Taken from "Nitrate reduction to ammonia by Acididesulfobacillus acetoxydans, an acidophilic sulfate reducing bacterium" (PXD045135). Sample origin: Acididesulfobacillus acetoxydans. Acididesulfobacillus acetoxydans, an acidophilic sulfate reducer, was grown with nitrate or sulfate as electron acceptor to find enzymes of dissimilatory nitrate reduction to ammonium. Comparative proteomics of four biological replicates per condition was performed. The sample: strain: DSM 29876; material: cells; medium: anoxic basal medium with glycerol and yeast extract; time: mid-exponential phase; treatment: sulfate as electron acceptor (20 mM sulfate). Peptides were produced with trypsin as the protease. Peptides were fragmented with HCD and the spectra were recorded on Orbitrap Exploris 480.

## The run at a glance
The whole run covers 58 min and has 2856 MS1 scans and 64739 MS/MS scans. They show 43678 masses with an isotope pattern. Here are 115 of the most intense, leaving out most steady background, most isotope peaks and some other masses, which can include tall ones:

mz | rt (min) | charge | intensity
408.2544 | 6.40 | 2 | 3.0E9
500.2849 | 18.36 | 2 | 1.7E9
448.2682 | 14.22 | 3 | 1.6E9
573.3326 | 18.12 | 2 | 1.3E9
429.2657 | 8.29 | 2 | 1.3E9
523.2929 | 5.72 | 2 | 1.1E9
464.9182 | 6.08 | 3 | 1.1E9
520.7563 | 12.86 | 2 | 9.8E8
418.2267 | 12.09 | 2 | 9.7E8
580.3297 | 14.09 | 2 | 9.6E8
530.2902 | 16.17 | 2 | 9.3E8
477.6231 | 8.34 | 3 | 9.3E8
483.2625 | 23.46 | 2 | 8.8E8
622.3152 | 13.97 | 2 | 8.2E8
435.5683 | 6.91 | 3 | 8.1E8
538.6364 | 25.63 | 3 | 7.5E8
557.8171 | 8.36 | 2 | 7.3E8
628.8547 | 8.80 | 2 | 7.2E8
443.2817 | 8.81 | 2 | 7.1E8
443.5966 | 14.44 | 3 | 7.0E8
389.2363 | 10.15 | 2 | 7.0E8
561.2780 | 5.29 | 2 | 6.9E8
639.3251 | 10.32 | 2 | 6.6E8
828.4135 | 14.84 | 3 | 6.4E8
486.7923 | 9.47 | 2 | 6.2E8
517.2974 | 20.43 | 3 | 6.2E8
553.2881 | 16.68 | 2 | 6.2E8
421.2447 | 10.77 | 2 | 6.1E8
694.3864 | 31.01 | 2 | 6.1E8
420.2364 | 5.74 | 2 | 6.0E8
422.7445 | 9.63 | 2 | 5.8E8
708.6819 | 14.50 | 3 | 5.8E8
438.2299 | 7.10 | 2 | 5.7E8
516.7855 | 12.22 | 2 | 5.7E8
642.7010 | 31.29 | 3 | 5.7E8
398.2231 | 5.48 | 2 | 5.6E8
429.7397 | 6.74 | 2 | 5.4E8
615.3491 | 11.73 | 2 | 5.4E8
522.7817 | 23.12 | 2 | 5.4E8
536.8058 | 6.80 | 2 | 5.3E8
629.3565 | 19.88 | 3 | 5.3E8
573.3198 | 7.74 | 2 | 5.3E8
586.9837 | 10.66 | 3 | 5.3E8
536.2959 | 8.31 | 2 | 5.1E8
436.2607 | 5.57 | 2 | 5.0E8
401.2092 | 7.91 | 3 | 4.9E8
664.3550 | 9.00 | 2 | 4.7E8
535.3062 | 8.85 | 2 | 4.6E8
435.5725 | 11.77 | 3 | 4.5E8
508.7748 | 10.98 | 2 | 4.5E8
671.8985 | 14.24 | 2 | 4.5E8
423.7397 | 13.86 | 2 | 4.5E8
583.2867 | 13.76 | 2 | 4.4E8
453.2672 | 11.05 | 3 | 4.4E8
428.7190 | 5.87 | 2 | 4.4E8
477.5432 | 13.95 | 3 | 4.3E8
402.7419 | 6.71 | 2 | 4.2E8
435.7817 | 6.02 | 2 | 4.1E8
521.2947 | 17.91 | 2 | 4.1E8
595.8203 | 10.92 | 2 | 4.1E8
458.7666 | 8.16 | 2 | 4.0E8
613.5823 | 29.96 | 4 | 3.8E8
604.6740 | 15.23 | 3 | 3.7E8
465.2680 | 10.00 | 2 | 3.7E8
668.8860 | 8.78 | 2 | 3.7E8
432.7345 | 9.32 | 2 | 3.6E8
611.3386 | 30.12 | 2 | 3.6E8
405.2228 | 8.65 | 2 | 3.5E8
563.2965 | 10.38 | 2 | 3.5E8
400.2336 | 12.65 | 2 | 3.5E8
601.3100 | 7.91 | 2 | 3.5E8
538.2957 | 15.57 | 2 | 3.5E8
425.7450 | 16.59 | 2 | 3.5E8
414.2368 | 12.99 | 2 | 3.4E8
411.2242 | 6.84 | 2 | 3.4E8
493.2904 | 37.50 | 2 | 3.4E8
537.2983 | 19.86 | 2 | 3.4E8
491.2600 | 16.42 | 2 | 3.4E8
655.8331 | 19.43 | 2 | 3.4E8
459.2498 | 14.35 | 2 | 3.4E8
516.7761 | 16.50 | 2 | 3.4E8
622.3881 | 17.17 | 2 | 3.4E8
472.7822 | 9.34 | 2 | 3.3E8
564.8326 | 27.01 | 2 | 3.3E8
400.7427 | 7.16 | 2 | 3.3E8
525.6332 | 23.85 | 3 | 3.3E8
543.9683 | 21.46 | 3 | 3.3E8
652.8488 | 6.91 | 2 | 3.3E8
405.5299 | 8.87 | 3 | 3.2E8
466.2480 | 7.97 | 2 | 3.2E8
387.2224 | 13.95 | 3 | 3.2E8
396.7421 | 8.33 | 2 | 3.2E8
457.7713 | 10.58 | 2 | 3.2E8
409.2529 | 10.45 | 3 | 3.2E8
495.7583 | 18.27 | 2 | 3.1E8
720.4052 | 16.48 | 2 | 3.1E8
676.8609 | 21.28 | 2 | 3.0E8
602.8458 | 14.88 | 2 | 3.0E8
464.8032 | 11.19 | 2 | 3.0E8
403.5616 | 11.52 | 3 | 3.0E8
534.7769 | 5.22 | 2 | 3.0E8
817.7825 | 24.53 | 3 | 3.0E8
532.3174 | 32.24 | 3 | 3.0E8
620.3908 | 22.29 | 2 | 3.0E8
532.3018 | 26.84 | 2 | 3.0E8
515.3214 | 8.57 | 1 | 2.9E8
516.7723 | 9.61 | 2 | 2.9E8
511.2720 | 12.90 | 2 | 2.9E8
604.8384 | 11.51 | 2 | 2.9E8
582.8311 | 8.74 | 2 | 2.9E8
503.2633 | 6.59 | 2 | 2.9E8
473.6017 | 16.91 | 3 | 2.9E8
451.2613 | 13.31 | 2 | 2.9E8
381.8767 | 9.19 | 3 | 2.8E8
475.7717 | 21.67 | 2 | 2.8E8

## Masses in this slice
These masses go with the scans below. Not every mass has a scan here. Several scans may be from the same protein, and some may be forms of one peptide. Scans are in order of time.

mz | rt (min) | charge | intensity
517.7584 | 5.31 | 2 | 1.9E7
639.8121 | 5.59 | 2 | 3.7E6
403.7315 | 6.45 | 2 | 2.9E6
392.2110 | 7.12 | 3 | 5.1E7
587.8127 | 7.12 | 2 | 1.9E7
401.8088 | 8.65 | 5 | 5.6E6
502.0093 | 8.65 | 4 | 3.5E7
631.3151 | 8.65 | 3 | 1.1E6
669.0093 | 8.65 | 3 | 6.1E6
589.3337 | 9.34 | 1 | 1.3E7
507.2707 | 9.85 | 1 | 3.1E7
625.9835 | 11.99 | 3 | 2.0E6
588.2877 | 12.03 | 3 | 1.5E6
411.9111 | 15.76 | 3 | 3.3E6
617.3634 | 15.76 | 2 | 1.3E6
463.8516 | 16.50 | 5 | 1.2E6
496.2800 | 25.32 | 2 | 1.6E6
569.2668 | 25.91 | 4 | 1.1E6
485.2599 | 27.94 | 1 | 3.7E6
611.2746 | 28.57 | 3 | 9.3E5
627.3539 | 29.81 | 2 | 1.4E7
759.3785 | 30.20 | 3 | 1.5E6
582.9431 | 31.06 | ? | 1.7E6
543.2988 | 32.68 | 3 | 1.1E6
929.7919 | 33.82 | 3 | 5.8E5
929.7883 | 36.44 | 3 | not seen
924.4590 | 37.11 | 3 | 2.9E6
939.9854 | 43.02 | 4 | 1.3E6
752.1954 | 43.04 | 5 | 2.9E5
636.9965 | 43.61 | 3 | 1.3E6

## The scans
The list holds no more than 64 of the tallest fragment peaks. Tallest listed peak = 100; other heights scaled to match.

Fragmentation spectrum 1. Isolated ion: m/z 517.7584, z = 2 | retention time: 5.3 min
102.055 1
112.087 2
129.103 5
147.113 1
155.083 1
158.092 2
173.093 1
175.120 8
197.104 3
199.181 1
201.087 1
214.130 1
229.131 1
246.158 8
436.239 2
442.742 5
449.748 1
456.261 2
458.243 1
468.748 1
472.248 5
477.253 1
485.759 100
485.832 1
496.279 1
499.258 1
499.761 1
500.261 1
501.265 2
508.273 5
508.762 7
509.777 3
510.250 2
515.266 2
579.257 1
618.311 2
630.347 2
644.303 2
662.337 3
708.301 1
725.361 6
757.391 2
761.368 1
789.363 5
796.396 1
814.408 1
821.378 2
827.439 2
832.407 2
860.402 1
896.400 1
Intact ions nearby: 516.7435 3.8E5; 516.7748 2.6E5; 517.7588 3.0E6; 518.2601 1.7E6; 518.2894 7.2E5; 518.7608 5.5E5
Explained peaks: 175.120 y(1) | 246.158 y(2) | 579.257 y(5) | 708.301 y(6) | 821.378 y(7) | 214.130 b(2) | 456.261 b(4) | 789.363 b(7) | 860.402 b(8) | 158.092 y(1)-NH3 | 229.131 y(2)-NH3 | 644.303 y(6)-CH4SO | 757.391 y(7)-CH4SO | 197.104 b(2)-NH3 | 725.361 b(7)-CH4SO | 796.396 b(8)-CH4SO | 761.368 a(7) | 832.407 a(8) | 485.759 p-CH4SO^2+ | 102.055 immonium E | 112.087 immonium R-NH3
Proposed peptides:
- GRIEGM[Oxidation]EAR	99%
From: Elongation factor G (fusA, A0A8S0W1Y7)

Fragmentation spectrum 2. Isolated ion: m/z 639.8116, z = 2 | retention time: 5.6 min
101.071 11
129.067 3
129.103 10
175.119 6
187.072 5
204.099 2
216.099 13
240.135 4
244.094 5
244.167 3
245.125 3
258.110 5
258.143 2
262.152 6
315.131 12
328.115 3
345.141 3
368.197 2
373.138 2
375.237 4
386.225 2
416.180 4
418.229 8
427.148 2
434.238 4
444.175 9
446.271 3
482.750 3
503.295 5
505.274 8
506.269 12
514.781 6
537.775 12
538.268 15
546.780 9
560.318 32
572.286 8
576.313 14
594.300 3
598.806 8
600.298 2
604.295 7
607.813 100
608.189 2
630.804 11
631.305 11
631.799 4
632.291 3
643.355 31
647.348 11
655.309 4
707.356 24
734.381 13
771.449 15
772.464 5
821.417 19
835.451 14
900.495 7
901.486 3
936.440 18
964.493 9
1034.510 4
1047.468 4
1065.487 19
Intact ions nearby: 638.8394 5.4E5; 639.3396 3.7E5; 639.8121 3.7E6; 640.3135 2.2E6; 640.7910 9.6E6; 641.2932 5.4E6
Explained peaks: 175.119 y(1) | 262.152 y(2) | 375.237 y(3) | 446.271 y(4) | 503.295 y(5) | 560.318 y(6) | 707.356 y(7) | 835.451 y(8) | 418.229 y(8)^2+ | 964.493 y(9) | 482.750 y(9)^2+ | 546.780 y(10)^2+ | 604.295 y(11)^2+ | 187.072 b(2) | 315.131 b(3) | 444.175 b(4) | 245.125 y(2)-NH3 | 643.355 y(7)-CH4SO | 771.449 y(8)-CH4SO | 900.495 y(9)-CH4SO | 514.781 y(10)-CH4SO^2+ | 537.775 y(10)-H2O^2+ | 538.268 y(10)-NH3^2+ | 427.148 b(4)-NH3 | 655.309 b(6)-CH4SO | 416.180 a(4) | 607.813 p-CH4SO^2+ | 630.804 p-H2O^2+ | 631.305 p-NH3^2+ | 373.138 internal DQE | 101.071 immonium Q
Proposed peptides:
- ADQEKM[Oxidation]GGALSR	99%
From: Elongation factor G (fusA, A0A8S0W1Y7)
Apparently also in the isolation window: TNEDSSAAATASR, charge 2, m/z 640.79; its peaks: 216.099 b(2) | 345.141 b(3) | 434.238 y(4) | 505.274 y(5) | 576.313 y(6) | 647.348 y(7) | 734.381 y(8) | 821.417 y(9) | 936.440 y(10) | 1065.487 y(11)

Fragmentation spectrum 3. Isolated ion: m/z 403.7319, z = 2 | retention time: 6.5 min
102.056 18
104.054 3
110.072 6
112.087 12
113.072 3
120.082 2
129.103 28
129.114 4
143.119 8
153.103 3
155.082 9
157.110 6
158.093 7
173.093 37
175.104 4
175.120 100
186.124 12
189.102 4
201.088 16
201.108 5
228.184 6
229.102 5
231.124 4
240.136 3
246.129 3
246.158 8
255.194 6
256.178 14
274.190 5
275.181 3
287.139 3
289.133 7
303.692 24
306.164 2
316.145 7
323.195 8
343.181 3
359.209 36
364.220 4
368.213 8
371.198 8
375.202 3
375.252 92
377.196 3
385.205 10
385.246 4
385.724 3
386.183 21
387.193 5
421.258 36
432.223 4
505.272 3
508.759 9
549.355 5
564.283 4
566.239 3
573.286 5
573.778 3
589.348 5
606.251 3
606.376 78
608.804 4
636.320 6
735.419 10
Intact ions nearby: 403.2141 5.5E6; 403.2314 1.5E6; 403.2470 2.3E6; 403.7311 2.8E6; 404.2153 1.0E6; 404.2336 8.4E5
Explained peaks: 175.120 y(1) | 274.190 y(2) | 421.258 y(3) | 549.355 y(4) | 275.181 y(4)^2+ | 606.376 y(5) | 303.692 y(5)^2+ | 735.419 y(6) | 368.213 y(6)^2+ | 201.088 b(2) | 157.110 y(1)-H2O | 158.093 y(1)-NH3 | 256.178 y(2)-H2O | 589.348 y(5)-NH3 | 359.209 y(6)-H2O^2+ | 173.093 a(2) | 186.124 internal GK | 102.056 immonium E | 112.087 immonium R-NH3 | 120.082 immonium F | 129.114 immonium R
Proposed peptides:
- AEGKFVR	99%
From: Elongation factor G (fusA, A0A8S0W1Y7)

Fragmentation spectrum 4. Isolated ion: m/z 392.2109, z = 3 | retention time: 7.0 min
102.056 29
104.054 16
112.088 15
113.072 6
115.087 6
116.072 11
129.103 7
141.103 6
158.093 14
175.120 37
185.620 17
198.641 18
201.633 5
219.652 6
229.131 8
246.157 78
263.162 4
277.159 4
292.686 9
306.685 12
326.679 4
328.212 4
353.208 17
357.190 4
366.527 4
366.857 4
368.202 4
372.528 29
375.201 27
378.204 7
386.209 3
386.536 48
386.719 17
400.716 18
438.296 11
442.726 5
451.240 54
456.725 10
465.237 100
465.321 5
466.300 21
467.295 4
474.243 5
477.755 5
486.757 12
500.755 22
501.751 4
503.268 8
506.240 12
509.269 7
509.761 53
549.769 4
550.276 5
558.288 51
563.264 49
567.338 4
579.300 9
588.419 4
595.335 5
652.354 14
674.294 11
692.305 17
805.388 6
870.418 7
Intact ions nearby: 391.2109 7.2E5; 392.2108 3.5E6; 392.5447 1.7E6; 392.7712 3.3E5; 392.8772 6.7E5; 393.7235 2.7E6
Explained peaks: 175.120 y(1) | 246.157 y(2) | 375.201 y(3) | 506.240 y(4) | 563.264 y(5) | 692.305 y(6) | 805.388 y(7) | 509.761 y(9)^2+ | 185.620 b(3)^2+ | 306.685 b(5)^2+ | 400.716 b(7)^2+ | 465.237 b(8)^2+ | 500.755 b(9)^2+ | 158.093 y(1)-NH3 | 229.131 y(2)-NH3 | 357.190 y(3)-H2O | 674.294 y(6)-H2O | 353.208 b(3)-NH3 | 595.335 b(5)-NH3 | 652.354 b(6)-NH3 | 326.679 b(6)-NH3^2+ | 456.725 b(8)-NH3^2+ | 386.209 p-H2O^3+ | 386.536 p-NH3^3+ | 102.056 immonium E | 104.054 immonium M | 112.088 immonium R-NH3
Proposed peptides:
- RGRIEGMEAR	99%
From: Elongation factor G (fusA, A0A8S0W1Y7)

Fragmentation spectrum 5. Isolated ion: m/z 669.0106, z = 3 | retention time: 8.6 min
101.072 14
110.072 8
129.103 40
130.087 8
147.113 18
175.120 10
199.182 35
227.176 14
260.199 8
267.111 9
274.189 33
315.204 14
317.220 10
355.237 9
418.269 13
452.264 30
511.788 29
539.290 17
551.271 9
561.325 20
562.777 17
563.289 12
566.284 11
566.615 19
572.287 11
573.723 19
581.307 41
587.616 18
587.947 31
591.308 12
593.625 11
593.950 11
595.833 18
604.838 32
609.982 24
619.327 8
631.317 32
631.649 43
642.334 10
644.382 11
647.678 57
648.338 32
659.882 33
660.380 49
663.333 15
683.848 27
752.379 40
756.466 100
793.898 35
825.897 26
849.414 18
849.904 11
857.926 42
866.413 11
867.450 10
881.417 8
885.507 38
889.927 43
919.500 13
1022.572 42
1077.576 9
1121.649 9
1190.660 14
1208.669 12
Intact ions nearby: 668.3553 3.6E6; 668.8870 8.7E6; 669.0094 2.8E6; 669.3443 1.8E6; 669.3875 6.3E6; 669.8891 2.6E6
Explained peaks: 175.120 y(1) | 274.189 y(2) | 644.382 y(5) | 591.308 y(9)^2+ | 648.338 y(10)^2+ | 683.848 y(11)^2+ | 752.379 y(12)^2+ | 825.897 y(13)^2+ | 889.927 y(14)^2+ | 593.625 y(14)^3+ | 631.317 y(15)^3+ | 227.176 b(2) | 355.237 b(3) | 866.413 b(14)^2+ | 793.898 y(13)-CH4SO^2+ | 857.926 y(14)-CH4SO^2+ | 881.417 y(14)-NH3^2+ | 199.182 a(2) | 647.678 p-CH4SO^3+ | 663.333 p-NH3^3+ | 101.072 immonium Q | 110.072 immonium H | 631.649 y(15)^3+ isotope
Proposed peptides:
- ILQM[Oxidation]HANHREDIQEVR	99%
From: Elongation factor G (fusA, A0A8S0W1Y7)
Apparently also in the isolation window: KSVHEPLQTGLK, charge 2, m/z 668.89; its peaks: 147.113 y(1) | 260.199 y(2) | 315.204 b(3) | 317.220 y(3) | 418.269 y(4) | 452.264 b(4) | 581.307 b(5) | 756.466 y(7) | 885.507 y(8) | 919.500 b(8) | 1022.572 y(9) | 1077.576 b(10) | 1190.660 b(11) | 1208.669 y(11)

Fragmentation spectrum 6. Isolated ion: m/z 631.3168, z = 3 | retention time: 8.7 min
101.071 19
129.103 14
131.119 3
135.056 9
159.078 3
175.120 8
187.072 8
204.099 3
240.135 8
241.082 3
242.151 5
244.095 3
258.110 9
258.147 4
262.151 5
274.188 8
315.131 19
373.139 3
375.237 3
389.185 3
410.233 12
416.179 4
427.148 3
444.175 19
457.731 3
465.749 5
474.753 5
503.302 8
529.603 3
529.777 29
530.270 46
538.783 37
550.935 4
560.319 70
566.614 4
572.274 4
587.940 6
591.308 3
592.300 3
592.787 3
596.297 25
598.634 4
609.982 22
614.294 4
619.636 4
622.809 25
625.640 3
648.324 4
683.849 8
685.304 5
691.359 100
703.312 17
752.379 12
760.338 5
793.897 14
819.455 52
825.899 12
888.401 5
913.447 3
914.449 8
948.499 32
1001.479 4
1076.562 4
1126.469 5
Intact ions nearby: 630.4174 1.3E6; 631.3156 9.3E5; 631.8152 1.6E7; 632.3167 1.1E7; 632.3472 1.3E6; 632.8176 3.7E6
Against scan 5, this peptide measures about 113.08 Da lighter. The two peak together, so the shorter may have broken off the longer in the ion source. The peaks in common include scan 5's y(1), y(2), y(9)^2+, y(10)^2+, y(11)^2+, y(12)^2+ and y(13)^2+. Shifted by that mass: scan 5's b(3) to 242.151 (b(2) here).
Explained peaks: 175.120 y(1) | 274.188 y(2) | 591.308 y(9)^2+ | 648.324 y(10)^2+ | 683.849 y(11)^2+ | 752.379 y(12)^2+ | 825.899 y(13)^2+ | 550.935 y(13)^3+ | 242.151 b(2) | 389.185 b(3) | 793.897 y(13)-CH4SO^2+ | 609.982 p-CH4SO^3+ | 625.640 p-NH3^3+ | 101.071 immonium Q
Proposed peptides:
- LQM[Oxidation]HANHREDIQEVR	90%
From: Elongation factor G (fusA, A0A8S0W1Y7)

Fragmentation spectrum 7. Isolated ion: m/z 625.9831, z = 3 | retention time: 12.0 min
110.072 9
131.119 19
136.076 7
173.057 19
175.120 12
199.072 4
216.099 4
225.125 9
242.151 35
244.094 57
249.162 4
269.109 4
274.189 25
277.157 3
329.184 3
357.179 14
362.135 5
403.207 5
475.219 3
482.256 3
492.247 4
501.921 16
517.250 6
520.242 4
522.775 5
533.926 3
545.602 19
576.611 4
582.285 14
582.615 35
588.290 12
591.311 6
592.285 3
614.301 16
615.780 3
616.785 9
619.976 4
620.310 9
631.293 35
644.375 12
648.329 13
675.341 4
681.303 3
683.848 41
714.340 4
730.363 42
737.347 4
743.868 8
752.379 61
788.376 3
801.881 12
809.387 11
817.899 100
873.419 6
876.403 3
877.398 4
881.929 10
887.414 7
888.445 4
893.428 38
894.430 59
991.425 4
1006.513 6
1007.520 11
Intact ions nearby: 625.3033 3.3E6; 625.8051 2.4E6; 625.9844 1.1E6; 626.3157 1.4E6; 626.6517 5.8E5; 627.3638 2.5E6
Against scan 6, this peptide measures about 16.00 Da lighter. Recurring here: scan 6's b(2), y(1), y(2), y(9)^2+, y(10)^2+, y(11)^2+ and y(12)^2+. Shifted by that mass, divided by the ion's charge: scan 6's y(13)^2+ to 817.899, y(13)^3+ to 545.602.
Explained peaks: 175.120 y(1) | 274.189 y(2) | 644.375 y(5) | 888.445 y(7) | 522.775 y(8)^2+ | 591.311 y(9)^2+ | 648.329 y(10)^2+ | 683.848 y(11)^2+ | 752.379 y(12)^2+ | 501.921 y(12)^3+ | 817.899 y(13)^2+ | 545.602 y(13)^3+ | 881.929 y(14)^2+ | 588.290 y(14)^3+ | 242.151 b(2) | 616.785 b(10)^2+ | 801.881 b(13)^2+ | 675.341 y(11)-NH3^2+ | 743.868 y(12)-NH3^2+ | 809.387 y(13)-NH3^2+ | 873.419 y(14)-NH3^2+ | 225.125 b(2)-NH3 | 619.976 p-H2O^3+ | 620.310 p-NH3^3+ | 269.109 internal MH | 357.179 internal DIQ | 110.072 immonium H
Proposed peptides:
- LQMHANHREDIQEVR	99%
From: Elongation factor G (fusA, A0A8S0W1Y7)

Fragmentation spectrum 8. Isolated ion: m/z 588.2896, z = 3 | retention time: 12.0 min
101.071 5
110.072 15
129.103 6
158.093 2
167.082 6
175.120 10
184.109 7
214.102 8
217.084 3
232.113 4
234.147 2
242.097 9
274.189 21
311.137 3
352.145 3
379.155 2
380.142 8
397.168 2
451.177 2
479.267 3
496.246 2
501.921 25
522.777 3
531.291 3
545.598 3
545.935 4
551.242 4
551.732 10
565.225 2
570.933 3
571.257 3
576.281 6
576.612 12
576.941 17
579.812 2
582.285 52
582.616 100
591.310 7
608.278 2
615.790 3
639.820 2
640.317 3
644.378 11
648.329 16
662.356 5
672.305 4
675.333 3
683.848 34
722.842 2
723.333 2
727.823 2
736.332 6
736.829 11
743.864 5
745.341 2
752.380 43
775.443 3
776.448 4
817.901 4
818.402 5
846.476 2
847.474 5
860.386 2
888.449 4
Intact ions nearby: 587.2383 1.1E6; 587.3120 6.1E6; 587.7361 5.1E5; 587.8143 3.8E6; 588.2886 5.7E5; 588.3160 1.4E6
Against scan 7, this peptide measures about 113.08 Da lighter. The peaks in common include scan 7's y(7), y(8)^2+, y(9)^2+, y(10)^2+, y(11)^2+, y(12)^2+, y(12)^3+ and y(13)^2+. Moved by the same mass, divided by the ion's charge: that scan's b(13)^2+ to 745.341 (b(12)^2+ here).
Explained peaks: 175.120 y(1) | 274.189 y(2) | 531.291 y(4) | 644.378 y(5) | 888.449 y(7) | 522.777 y(8)^2+ | 591.310 y(9)^2+ | 648.329 y(10)^2+ | 683.848 y(11)^2+ | 752.380 y(12)^2+ | 501.921 y(12)^3+ | 817.901 y(13)^2+ | 397.168 b(3) | 745.341 b(12)^2+ | 158.093 y(1)-NH3 | 639.820 y(10)-NH3^2+ | 675.333 y(11)-NH3^2+ | 743.864 y(12)-NH3^2+ | 242.097 b(2)-H2O | 379.155 b(3)-H2O | 380.142 b(3)-NH3 | 451.177 b(4)-NH3 | 565.225 b(5)-NH3 | 551.242 b(9)-H2O^2+ | 551.732 b(9)-NH3^2+ | 608.278 b(10)-NH3^2+ | 672.305 b(11)-NH3^2+ | 736.332 b(12)-H2O^2+ | 736.829 b(12)-NH3^2+ | 101.071 a(1) | 232.113 a(2) | 582.285 p-H2O^3+ | 582.616 p-NH3^3+ | 110.072 immonium H | 640.317 y(10)-NH3^2+ isotope | 818.402 y(13)^2+ isotope
Proposed peptides:
- QMHANHREDIQEVR	99%
From: Elongation factor G (fusA, A0A8S0W1Y7)

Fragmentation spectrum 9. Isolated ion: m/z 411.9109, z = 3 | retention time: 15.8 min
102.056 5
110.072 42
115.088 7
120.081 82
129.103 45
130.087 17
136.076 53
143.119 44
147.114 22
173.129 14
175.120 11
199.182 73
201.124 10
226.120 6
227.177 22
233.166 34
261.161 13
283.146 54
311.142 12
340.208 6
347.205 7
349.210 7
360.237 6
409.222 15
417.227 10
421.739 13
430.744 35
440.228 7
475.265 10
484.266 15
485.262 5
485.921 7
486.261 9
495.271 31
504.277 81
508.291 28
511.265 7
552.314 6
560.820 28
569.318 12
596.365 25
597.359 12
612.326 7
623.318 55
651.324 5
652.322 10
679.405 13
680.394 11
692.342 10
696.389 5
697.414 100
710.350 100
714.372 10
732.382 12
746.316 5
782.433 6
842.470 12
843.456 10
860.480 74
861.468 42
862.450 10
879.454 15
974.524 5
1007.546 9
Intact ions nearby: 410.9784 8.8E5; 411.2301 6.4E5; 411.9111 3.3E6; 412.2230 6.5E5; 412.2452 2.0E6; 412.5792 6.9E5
Explained peaks: 147.114 y(1) | 596.365 y(5) | 697.414 y(6) | 349.210 y(6)^2+ | 860.480 y(7) | 430.744 y(7)^2+ | 1007.546 y(8) | 504.277 y(8)^2+ | 560.820 y(9)^2+ | 227.177 b(2) | 129.103 y(1)-H2O | 130.087 y(1)-NH3 | 679.405 y(6)-H2O | 340.208 y(6)-H2O^2+ | 842.470 y(7)-H2O | 843.456 y(7)-NH3 | 421.739 y(7)-H2O^2+ | 495.271 y(8)-H2O^2+ | 199.182 a(2) | 233.166 internal LF-CO | 261.161 internal LF | 283.146 internal FY-CO | 311.142 internal FY | 110.072 immonium H | 120.081 immonium F | 136.076 immonium Y
Proposed peptides:
- ILFYTGRVHK	99%
From: Elongation factor G (fusA, A0A8S0W1Y7)

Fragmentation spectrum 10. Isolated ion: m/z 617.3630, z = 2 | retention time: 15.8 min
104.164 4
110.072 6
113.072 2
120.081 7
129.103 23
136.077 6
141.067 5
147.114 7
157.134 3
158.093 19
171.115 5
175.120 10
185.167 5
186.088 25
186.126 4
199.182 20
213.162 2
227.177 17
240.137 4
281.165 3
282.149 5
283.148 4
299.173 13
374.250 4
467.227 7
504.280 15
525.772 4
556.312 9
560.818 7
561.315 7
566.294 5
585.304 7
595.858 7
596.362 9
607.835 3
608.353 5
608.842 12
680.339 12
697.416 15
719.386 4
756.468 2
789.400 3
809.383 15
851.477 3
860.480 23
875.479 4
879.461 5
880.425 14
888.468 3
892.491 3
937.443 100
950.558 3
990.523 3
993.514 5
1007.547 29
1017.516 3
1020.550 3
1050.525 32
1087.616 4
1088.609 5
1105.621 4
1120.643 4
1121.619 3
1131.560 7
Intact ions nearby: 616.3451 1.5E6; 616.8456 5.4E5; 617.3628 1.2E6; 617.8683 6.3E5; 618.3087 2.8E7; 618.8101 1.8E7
The same neutral mass as scan 9, in a different charge state and at about the same time. Recurring here: scan 9's b(2), y(1), y(5), y(6), y(7), y(8), y(8)^2+ and y(9)^2+.
Explained peaks: 147.114 y(1) | 596.362 y(5) | 697.416 y(6) | 860.480 y(7) | 1007.547 y(8) | 504.280 y(8)^2+ | 1120.643 y(9) | 560.818 y(9)^2+ | 227.177 b(2) | 374.250 b(3) | 851.477 b(7) | 950.558 b(8) | 1087.616 b(9) | 129.103 y(1)-H2O | 990.523 y(8)-NH3 | 199.182 a(2) | 608.353 p-H2O^2+ | 608.842 p-NH3^2+ | 110.072 immonium H | 120.081 immonium F | 136.077 immonium Y | 561.315 y(9)^2+ isotope
Proposed peptides:
- ILFYTGRVHK	99%
From: Elongation factor G (fusA, A0A8S0W1Y7)
Apparently also in the isolation window: NALGAENVYER, charge 2, m/z 618.31; its peaks: 175.120 y(1) | 186.088 b(2) | 299.173 b(3) | 467.227 y(3) | 566.294 y(4) | 680.339 y(5) | 809.383 y(6) | 880.425 y(7) | 937.443 y(8) | 1050.525 y(9)

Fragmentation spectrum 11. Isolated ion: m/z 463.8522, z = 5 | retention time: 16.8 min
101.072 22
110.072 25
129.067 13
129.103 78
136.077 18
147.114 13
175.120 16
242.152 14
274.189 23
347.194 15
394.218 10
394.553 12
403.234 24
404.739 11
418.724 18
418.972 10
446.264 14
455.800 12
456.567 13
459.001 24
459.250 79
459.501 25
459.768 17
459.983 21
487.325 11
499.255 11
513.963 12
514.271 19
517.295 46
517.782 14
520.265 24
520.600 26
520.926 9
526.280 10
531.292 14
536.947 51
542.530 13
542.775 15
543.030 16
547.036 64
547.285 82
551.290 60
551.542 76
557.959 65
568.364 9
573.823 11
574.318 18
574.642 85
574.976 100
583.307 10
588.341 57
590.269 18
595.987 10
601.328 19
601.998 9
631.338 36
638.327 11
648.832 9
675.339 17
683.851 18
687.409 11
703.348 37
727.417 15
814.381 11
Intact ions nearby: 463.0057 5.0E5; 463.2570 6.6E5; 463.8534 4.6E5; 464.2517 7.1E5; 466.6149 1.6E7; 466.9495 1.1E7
Against scan 7, this peptide measures about 439.30 Da heavier. Shared peaks include scan 7's y(1), y(2) and y(11)^2+.
Explained peaks: 175.120 y(1) | 274.189 y(2) | 403.234 y(3) | 531.292 y(4) | 683.851 y(11)^2+ | 557.959 b(14)^3+ | 514.271 y(4)-NH3 | 675.339 y(11)-NH3^2+ | 101.072 immonium Q | 110.072 immonium H
Proposed peptides:
- IGRILQMHANHREDIQEVR	90%
From: Elongation factor G (fusA, A0A8S0W1Y7)

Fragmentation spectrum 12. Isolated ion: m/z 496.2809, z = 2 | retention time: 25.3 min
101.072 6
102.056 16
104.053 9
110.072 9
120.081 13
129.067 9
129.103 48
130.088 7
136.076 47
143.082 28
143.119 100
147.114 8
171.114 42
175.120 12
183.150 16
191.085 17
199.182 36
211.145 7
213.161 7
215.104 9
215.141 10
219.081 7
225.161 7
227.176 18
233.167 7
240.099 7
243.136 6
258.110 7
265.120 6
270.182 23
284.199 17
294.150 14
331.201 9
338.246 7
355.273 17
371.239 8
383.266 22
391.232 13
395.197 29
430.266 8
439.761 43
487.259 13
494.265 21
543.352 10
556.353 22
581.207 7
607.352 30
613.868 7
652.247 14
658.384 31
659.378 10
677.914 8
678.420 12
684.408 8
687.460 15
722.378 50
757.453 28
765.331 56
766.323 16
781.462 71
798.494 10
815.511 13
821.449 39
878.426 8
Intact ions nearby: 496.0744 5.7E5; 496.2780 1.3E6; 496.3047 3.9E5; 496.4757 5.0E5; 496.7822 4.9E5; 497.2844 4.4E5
Explained peaks: 147.114 y(1) | 294.150 y(2) | 395.197 y(3) | 494.265 y(4) | 607.352 y(5) | 722.378 y(6) | 821.449 y(7) | 171.114 b(2) | 270.182 b(3) | 129.103 y(1)-H2O | 130.088 y(1)-NH3 | 331.201 y(3)-CH4SO | 430.266 y(4)-CH4SO | 543.352 y(5)-CH4SO | 658.384 y(6)-CH4SO | 757.453 y(7)-CH4SO | 143.119 a(2) | 104.053 immonium M
Proposed peptides:
- GIVDLVTM[Oxidation]K	99%
From: Elongation factor G (fusA, A0A8S0W1Y7)

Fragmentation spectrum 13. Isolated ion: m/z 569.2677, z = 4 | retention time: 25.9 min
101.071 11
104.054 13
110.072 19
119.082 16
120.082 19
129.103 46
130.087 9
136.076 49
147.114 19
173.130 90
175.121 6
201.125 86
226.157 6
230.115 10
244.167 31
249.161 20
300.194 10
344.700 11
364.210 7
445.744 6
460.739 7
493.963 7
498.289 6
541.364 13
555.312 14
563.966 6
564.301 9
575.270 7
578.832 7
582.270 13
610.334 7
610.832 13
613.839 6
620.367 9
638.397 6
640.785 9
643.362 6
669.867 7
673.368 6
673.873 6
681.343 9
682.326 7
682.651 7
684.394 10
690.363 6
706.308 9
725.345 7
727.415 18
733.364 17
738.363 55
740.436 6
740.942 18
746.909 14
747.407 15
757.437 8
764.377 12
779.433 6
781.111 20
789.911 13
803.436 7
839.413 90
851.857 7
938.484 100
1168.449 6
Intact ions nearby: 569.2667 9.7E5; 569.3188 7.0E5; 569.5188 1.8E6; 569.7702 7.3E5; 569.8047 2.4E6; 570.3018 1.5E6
Explained peaks: 147.114 y(1) | 244.167 y(2) | 575.270 y(9)^2+ | 640.785 y(10)^2+ | 706.308 y(11)^2+ | 682.326 y(17)^3+ | 230.115 b(2) | 764.377 b(7) | 129.103 y(1)-H2O | 130.087 y(1)-NH3 | 226.157 y(2)-H2O | 101.071 immonium Q | 104.054 immonium M | 110.072 immonium H | 120.082 immonium F | 136.076 immonium Y
Proposed peptides:
- TQGRGTYVMMFDHYEDVPK	90%
From: Elongation factor G (fusA, A0A8S0W1Y7)
Apparently also in the isolation window: TVVTGVEMFR, charge 2, m/z 569.80; its peaks: 175.121 y(1) | 201.125 b(2) | 300.194 b(3) | 681.343 y(5) | 738.363 y(6) | 839.413 y(7) | 938.484 y(8)

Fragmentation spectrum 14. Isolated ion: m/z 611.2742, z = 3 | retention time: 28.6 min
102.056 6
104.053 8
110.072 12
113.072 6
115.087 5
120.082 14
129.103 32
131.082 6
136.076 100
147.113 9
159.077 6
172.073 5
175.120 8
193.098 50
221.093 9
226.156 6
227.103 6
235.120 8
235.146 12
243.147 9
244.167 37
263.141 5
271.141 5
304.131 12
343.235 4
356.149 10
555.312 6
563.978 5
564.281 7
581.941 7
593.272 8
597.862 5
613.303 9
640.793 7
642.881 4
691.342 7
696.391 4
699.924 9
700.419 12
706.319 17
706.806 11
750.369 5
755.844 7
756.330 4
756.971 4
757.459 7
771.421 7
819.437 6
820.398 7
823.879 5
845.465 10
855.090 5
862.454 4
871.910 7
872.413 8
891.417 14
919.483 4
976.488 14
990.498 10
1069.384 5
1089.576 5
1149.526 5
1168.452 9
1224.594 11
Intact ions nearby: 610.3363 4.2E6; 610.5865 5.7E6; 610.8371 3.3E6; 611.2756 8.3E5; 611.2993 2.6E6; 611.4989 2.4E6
Compared with scan 13, the neutral mass is about 442.24 Da lighter. The peaks in common include scan 13's y(1), y(2) and y(10)^2+.
Explained peaks: 147.113 y(1) | 244.167 y(2) | 343.235 y(3) | 750.369 y(6) | 1149.526 y(9) | 640.793 y(10)^2+ | 755.844 y(12)^2+ | 159.077 b(2) | 129.103 y(1)-H2O | 226.156 y(2)-H2O | 304.131 b(3)-H2O | 131.082 a(2) | 102.056 immonium E | 104.053 immonium M | 110.072 immonium H | 120.082 immonium F | 136.076 immonium Y
Proposed peptides:
- GTYVMMFDHYEDVPK	99%
From: Elongation factor G (fusA, A0A8S0W1Y7)

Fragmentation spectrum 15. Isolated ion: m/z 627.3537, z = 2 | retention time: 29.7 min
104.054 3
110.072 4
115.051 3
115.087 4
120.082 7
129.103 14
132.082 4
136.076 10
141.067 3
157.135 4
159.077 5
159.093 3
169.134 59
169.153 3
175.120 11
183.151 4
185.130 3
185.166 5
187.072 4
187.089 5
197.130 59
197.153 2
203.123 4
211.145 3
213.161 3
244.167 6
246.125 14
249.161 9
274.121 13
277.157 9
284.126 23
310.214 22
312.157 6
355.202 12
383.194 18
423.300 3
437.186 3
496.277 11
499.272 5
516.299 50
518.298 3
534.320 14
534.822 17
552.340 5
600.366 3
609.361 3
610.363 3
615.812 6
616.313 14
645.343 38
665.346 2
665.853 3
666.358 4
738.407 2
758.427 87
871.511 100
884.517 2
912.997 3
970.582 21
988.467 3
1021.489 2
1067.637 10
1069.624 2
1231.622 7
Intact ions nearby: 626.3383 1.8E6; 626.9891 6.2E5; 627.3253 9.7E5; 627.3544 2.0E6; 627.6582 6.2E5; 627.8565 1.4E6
Explained peaks: 175.120 y(1) | 516.299 y(4) | 645.343 y(5) | 758.427 y(6) | 871.511 y(7) | 970.582 y(8) | 1067.637 y(9) | 534.320 y(9)^2+ | 187.072 b(2) | 284.126 b(3) | 383.194 b(4) | 496.277 b(5) | 609.361 b(6) | 738.407 b(7) | 499.272 y(4)-NH3 | 159.077 a(2) | 355.202 a(4) | 169.134 internal PV-CO | 183.151 internal PI-CO | 185.166 internal VI-CO | 197.130 internal PV | 211.145 internal PI | 213.161 internal VI | 310.214 internal PVI | 312.157 internal DPV | 423.300 internal PVIL | 552.340 internal PVILE | 104.054 immonium M | 534.822 y(9)^2+ isotope
Proposed peptides:
- ADPVILEPIMR	99%
From: Elongation factor G (fusA, A0A8S0W1Y7)

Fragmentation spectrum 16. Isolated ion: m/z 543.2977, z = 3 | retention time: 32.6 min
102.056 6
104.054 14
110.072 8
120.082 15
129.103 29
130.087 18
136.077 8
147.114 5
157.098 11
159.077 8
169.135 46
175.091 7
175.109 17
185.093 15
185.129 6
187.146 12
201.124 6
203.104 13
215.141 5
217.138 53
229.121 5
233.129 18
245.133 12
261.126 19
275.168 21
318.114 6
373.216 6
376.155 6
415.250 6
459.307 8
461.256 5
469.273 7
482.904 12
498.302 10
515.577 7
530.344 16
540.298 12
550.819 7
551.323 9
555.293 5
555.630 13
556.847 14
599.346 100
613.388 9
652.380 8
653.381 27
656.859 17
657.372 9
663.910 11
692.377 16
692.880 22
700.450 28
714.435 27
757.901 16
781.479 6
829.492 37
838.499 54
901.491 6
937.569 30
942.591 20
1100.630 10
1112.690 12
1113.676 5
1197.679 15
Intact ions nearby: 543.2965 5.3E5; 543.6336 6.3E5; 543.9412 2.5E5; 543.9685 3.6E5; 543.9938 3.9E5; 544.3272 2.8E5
Explained peaks: 540.298 y(4) | 653.381 y(5) | 781.479 y(6) | 838.499 y(7) | 937.569 y(8) | 1100.630 y(9) | 550.819 y(9)^2+ | 1197.679 y(10) | 599.346 y(10)^2+ | 656.859 y(11)^2+ | 692.377 y(12)^2+ | 757.901 y(13)^2+ | 245.133 b(2) | 217.138 a(2) | 129.103 internal VG-CO | 157.098 internal VG | 185.129 internal LA | 233.129 internal PY-CO | 261.126 internal PY | 318.114 internal MAD | 376.155 internal DPY | 104.054 immonium M | 120.082 immonium F | 136.077 immonium Y | 692.880 y(12)^2+ isotope
Proposed peptides:
- IMADPYVGKLAFFR	99%
From: Elongation factor G (fusA, A0A8S0W1Y7)
Apparently also in the isolation window: TTTTLGLIEGLAVRGK, charge 3, m/z 543.99; its peaks: 147.114 y(1) | 203.104 b(2) | 459.307 y(4) | 530.344 y(5) | 700.450 y(7) | 829.492 y(8) | 1112.690 y(11)

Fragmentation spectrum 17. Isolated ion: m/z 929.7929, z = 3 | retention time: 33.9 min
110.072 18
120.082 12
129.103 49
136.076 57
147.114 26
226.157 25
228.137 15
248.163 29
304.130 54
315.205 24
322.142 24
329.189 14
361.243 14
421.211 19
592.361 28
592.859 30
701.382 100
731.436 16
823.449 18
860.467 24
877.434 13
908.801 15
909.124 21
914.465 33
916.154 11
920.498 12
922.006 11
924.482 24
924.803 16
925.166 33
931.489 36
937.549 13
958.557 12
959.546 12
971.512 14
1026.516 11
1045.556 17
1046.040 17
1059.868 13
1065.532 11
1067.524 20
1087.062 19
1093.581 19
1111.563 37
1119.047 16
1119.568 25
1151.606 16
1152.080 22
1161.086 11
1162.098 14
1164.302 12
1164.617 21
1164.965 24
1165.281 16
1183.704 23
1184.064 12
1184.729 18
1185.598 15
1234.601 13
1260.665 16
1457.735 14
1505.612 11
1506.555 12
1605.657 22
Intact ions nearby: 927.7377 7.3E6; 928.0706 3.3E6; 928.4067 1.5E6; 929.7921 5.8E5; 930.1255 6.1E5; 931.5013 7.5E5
Explained peaks: 147.114 y(1) | 248.163 y(2) | 361.243 y(3) | 731.436 y(7) | 958.557 y(9) | 1183.704 y(11) | 592.361 y(11)^2+ | 971.512 y(17)^2+ | 1184.064 y(20)^2+ | 322.142 b(3) | 421.211 b(4) | 129.103 y(1)-H2O | 1152.080 y(20)-CH4SO^2+ | 304.130 b(3)-H2O | 110.072 immonium H | 120.082 immonium F | 136.076 immonium Y | 592.859 y(11)^2+ isotope
Proposed peptides:
- GTYVMM[Oxidation]FDHYEDVPKNIAEGIITK	50%
- GTYVM[Oxidation]MFDHYEDVPKNIAEGIITK	35%
These differ only in where the modification sits.
From: Elongation factor G (fusA, A0A8S0W1Y7)

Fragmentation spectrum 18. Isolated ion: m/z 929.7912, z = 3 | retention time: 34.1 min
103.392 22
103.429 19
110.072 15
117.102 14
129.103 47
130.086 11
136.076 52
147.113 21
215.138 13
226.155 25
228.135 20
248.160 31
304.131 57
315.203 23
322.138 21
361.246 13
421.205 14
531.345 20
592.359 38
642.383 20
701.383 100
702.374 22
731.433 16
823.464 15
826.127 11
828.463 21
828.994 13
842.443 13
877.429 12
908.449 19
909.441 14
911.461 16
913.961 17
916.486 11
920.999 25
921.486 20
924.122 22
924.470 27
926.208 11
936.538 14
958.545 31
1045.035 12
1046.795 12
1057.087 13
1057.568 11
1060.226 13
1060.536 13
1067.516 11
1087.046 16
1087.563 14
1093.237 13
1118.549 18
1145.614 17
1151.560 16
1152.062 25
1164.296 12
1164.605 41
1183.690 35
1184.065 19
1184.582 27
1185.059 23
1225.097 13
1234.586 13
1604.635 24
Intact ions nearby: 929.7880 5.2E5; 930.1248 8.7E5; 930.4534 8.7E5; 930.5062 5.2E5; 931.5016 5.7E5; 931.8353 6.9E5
Explained peaks: 147.113 y(1) | 248.160 y(2) | 361.246 y(3) | 531.345 y(5) | 731.433 y(7) | 958.545 y(9) | 1183.690 y(11) | 592.359 y(11)^2+ | 1045.035 y(18)^2+ | 1118.549 y(19)^2+ | 1184.065 y(20)^2+ | 322.138 b(3) | 421.205 b(4) | 1604.635 b(13) | 129.103 y(1)-H2O | 130.086 y(1)-NH3 | 642.383 y(6)-H2O | 1152.062 y(20)-CH4SO^2+ | 1225.097 y(21)-NH3^2+ | 304.131 b(3)-H2O | 908.449 p-CH4SO^3+ | 924.122 p-NH3^3+ | 110.072 immonium H | 136.076 immonium Y
Proposed peptides:
- GTYVMM[Oxidation]FDHYEDVPKNIAEGIITK	85%
From: Elongation factor G (fusA, A0A8S0W1Y7)

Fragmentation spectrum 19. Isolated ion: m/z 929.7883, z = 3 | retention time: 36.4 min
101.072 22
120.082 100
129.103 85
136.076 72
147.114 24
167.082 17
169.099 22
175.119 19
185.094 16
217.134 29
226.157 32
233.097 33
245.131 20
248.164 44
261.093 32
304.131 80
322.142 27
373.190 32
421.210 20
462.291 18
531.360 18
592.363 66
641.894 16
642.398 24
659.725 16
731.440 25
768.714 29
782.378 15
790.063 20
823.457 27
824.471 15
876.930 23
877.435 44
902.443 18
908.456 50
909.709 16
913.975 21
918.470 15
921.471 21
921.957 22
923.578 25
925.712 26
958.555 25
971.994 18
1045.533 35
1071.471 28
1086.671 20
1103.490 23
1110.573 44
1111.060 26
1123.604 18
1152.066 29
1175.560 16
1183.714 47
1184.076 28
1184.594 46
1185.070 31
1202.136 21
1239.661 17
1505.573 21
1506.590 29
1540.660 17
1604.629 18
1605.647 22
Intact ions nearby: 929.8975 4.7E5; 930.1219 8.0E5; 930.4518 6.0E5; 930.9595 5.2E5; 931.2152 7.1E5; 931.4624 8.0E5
The same precursor as scan 18, but 2 min later. A modification may sit on another residue here, which would move the fragments between the two sites. Recurring here: scan 18's b(13), y(1), y(2), y(7), y(9), y(11), y(11)^2+ and y(20)^2+.
Explained peaks: 147.114 y(1) | 248.164 y(2) | 531.360 y(5) | 731.440 y(7) | 958.555 y(9) | 1086.671 y(10) | 1183.714 y(11) | 592.363 y(11)^2+ | 641.894 y(12)^2+ | 913.975 y(16)^2+ | 1110.573 y(19)^2+ | 1184.076 y(20)^2+ | 322.142 b(3) | 421.210 b(4) | 1505.573 b(12) | 1604.629 b(13) | 129.103 y(1)-H2O | 642.398 y(6)-H2O | 1175.560 y(20)-NH3^2+ | 304.131 b(3)-H2O | 1540.660 b(13)-CH4SO | 908.456 p-CH4SO^3+ | 120.082 immonium F | 136.076 immonium Y
Proposed peptides:
- GTYVM[Oxidation]MFDHYEDVPKNIAEGIITK	85%
- GTYVMM[Oxidation]FDHYEDVPKNIAEGIITK	15%
These differ only in where the modification sits.
From: Elongation factor G (fusA, A0A8S0W1Y7)

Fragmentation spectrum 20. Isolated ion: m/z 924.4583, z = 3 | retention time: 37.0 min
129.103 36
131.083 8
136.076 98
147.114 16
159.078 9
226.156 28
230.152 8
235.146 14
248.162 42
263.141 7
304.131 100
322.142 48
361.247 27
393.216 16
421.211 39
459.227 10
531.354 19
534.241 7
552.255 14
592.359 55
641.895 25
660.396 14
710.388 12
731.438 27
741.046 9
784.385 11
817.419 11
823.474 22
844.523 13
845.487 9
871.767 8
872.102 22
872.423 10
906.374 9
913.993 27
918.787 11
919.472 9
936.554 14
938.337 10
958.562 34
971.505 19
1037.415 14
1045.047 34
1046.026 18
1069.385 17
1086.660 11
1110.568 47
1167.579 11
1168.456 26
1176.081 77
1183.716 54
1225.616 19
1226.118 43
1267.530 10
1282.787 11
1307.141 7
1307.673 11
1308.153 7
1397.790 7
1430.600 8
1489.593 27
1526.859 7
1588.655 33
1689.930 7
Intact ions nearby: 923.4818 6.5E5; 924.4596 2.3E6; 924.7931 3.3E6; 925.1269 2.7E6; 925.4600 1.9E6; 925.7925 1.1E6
Against scan 19, this peptide measures about 15.99 Da lighter. Recurring here: that scan's y(7), y(9), y(10), y(11), y(11)^2+, y(12)^2+, y(16)^2+ and y(19)^2+. Shifted by that mass, divided by the ion's charge: that scan's b(12) to 1489.593, b(13) to 1588.655, y(20)^2+ to 1176.081.
Explained peaks: 147.114 y(1) | 248.162 y(2) | 361.247 y(3) | 531.354 y(5) | 660.396 y(6) | 731.438 y(7) | 844.523 y(8) | 958.562 y(9) | 1086.660 y(10) | 1183.716 y(11) | 592.359 y(11)^2+ | 1282.787 y(12) | 641.895 y(12)^2+ | 1526.859 y(14) | 1689.930 y(15) | 913.993 y(16)^2+ | 971.505 y(17)^2+ | 1045.047 y(18)^2+ | 1110.568 y(19)^2+ | 1176.081 y(20)^2+ | 1225.616 y(21)^2+ | 817.419 y(21)^3+ | 1307.141 y(22)^2+ | 871.767 y(22)^3+ | 159.078 b(2) | 322.142 b(3) | 421.211 b(4) | 552.255 b(5) | 1489.593 b(12) | 1588.655 b(13) | 129.103 y(1)-H2O | 230.152 y(2)-H2O | 1167.579 y(20)-NH3^2+ | 304.131 b(3)-H2O | 534.241 b(5)-H2O | 131.083 a(2) | 393.216 a(4) | 918.787 p-NH3^3+ | 226.156 internal PK | 235.146 internal YV-CO | 263.141 internal YV | 136.076 immonium Y | 872.102 y(22)^3+ isotope | 1226.118 y(21)^2+ isotope
Proposed peptides:
- GTYVMMFDHYEDVPKNIAEGIITK	99%
From: Elongation factor G (fusA, A0A8S0W1Y7)

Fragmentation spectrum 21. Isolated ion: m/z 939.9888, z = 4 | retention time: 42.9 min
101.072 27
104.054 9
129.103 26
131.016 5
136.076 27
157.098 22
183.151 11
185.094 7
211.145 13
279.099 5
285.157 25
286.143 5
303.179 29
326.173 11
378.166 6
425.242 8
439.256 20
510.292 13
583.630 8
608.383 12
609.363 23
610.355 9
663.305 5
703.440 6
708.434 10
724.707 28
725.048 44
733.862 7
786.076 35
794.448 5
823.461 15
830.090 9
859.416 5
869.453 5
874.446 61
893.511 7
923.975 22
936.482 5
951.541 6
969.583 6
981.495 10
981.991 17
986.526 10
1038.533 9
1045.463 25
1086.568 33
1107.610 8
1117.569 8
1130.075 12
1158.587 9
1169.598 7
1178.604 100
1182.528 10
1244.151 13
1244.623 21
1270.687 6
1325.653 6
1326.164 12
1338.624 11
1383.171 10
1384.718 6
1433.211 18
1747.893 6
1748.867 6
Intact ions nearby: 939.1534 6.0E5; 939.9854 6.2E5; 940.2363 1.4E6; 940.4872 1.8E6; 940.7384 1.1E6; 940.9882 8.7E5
Explained peaks: 303.179 y(2) | 1045.463 y(9) | 1182.528 y(10) | 1338.624 y(12) | 733.862 y(13)^2+ | 1747.893 y(16) | 874.446 y(16)^2+ | 923.975 y(17)^2+ | 981.495 y(18)^2+ | 1086.568 y(20)^2+ | 724.707 y(20)^3+ | 1130.075 y(21)^2+ | 1178.604 y(22)^2+ | 786.076 y(22)^3+ | 1244.151 y(23)^2+ | 1325.653 y(24)^2+ | 1383.171 y(25)^2+ | 157.098 b(2) | 285.157 b(3) | 608.383 b(6) | 794.448 b(8) | 893.511 b(9) | 1107.610 b(11) | 1270.687 b(12) | 1169.598 y(22)-H2O^2+ | 1384.718 b(13)-NH3 | 129.103 a(2) | 183.151 internal PL-CO | 185.094 internal PS | 211.145 internal PL | 279.099 internal DY | 286.143 internal DAV | 326.173 internal PLD | 378.166 internal VDY | 425.242 internal PLDV | 439.256 internal PLLD | 510.292 internal PLLDA | 609.363 internal PLLDAV | 101.072 immonium Q | 104.054 immonium M | 136.076 immonium Y | 981.991 y(18)^2+ isotope | 1326.164 y(24)^2+ isotope
Proposed peptides:
- GVQPLLDAVVDYMPSPLDVPAIKGVHPETGENDQR	99%
From: Elongation factor G (fusA, A0A8S0W1Y7)

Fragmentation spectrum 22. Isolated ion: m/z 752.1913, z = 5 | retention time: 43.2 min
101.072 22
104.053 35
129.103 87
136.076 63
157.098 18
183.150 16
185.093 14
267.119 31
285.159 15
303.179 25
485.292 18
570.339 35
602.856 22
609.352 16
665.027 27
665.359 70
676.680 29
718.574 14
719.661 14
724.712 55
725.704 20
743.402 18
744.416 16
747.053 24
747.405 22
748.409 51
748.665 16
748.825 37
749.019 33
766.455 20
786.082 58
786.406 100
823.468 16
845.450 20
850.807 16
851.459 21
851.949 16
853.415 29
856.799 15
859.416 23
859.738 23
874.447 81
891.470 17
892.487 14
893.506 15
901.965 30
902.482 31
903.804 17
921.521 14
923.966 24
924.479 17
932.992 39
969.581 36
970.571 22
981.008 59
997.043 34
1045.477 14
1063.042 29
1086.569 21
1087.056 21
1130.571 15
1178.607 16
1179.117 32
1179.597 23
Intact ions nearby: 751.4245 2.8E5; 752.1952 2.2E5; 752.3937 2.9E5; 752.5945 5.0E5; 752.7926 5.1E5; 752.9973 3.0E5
Same neutral mass as scan 21, in a different charge state and at about the same time. The peaks in common include that scan's y(2), y(9), y(16)^2+, y(17)^2+, y(20)^2+, y(20)^3+, y(22)^2+ and y(22)^3+.
Explained peaks: 303.179 y(2) | 1045.477 y(9) | 874.447 y(16)^2+ | 923.966 y(17)^2+ | 1086.569 y(20)^2+ | 724.712 y(20)^3+ | 1178.607 y(22)^2+ | 786.082 y(22)^3+ | 157.098 b(2) | 285.159 b(3) | 893.506 b(9) | 129.103 a(2) | 101.072 immonium Q | 104.053 immonium M | 136.076 immonium Y | 1179.117 y(22)^2+ isotope
Proposed peptides:
- GVQPLLDAVVDYMPSPLDVPAIKGVHPETGENDQR	60%
From: Elongation factor G (fusA, A0A8S0W1Y7), if the peptide is right

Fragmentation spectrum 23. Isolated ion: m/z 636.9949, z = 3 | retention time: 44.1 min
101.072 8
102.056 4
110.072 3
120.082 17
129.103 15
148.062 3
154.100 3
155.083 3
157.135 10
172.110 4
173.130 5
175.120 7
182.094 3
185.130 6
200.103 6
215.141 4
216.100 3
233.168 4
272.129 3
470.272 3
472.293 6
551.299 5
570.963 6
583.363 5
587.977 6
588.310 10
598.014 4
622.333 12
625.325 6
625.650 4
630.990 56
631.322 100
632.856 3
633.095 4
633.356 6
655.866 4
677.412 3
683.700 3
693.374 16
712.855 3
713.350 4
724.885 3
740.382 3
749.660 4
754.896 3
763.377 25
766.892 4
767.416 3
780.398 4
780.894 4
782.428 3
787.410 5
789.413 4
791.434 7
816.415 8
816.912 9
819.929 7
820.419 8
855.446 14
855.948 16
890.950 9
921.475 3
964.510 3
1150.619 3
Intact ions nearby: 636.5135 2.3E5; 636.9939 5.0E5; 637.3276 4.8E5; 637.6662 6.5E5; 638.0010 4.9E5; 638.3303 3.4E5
Explained peaks: nothing assigned
Proposed peptides: unknown

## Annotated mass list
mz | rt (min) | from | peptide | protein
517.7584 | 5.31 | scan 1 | GRIEGM[Oxidation]EAR | fusA
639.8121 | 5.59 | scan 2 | ADQEKM[Oxidation]GGALSR | fusA
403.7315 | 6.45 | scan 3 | AEGKFVR | fusA
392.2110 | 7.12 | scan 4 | RGRIEGMEAR | fusA
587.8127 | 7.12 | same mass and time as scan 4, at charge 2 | RGRIEGMEAR | fusA
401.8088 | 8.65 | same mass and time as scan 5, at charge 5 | ILQM[Oxidation]HANHREDIQEVR | fusA
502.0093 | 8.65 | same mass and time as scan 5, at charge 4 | ILQM[Oxidation]HANHREDIQEVR | fusA
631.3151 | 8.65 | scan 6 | LQM[Oxidation]HANHREDIQEVR | fusA
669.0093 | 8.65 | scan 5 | ILQM[Oxidation]HANHREDIQEVR | fusA
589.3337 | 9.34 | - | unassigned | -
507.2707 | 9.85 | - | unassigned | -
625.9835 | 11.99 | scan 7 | LQMHANHREDIQEVR | fusA
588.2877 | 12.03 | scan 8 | QMHANHREDIQEVR | fusA
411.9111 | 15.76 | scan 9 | ILFYTGRVHK | fusA
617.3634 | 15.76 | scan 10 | ILFYTGRVHK | fusA
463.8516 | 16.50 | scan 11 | IGRILQMHANHREDIQEVR | fusA
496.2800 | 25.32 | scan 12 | GIVDLVTM[Oxidation]K | fusA
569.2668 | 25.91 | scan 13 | TQGRGTYVMMFDHYEDVPK | fusA
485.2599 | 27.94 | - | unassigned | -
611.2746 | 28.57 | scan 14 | GTYVMMFDHYEDVPK | fusA
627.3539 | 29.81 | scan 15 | ADPVILEPIMR | fusA
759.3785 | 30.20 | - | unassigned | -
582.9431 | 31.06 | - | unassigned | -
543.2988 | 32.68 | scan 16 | IMADPYVGKLAFFR | fusA
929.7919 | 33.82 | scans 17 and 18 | GTYVMM[Oxidation]FDHYEDVPKNIAEGIITK | fusA
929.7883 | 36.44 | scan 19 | GTYVM[Oxidation]MFDHYEDVPKNIAEGIITK (site uncertain) | fusA
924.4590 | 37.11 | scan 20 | GTYVMMFDHYEDVPKNIAEGIITK | fusA
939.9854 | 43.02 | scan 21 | GVQPLLDAVVDYMPSPLDVPAIKGVHPETGENDQR | fusA
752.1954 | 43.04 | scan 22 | GVQPLLDAVVDYMPSPLDVPAIKGVHPETGENDQR (uncertain) | fusA, if the peptide is right
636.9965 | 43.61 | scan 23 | unassigned | -

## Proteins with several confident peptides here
- Scans 1, 2, 3, 4, 5, 6, 7, 8, 9, 10, 11, 12, 13, 14, 15, 16, 17, 18, 19, 20 and 21: 16 peptides of Elongation factor G (fusA, A0A8S0W1Y7). These scans cover residues 30-39, 174-182, 266-300, 315-328, 351-369, 417-428, 491-497, 595-605, 626-635 and 661-688 of its 692 residues. Scan 22 may belong here too.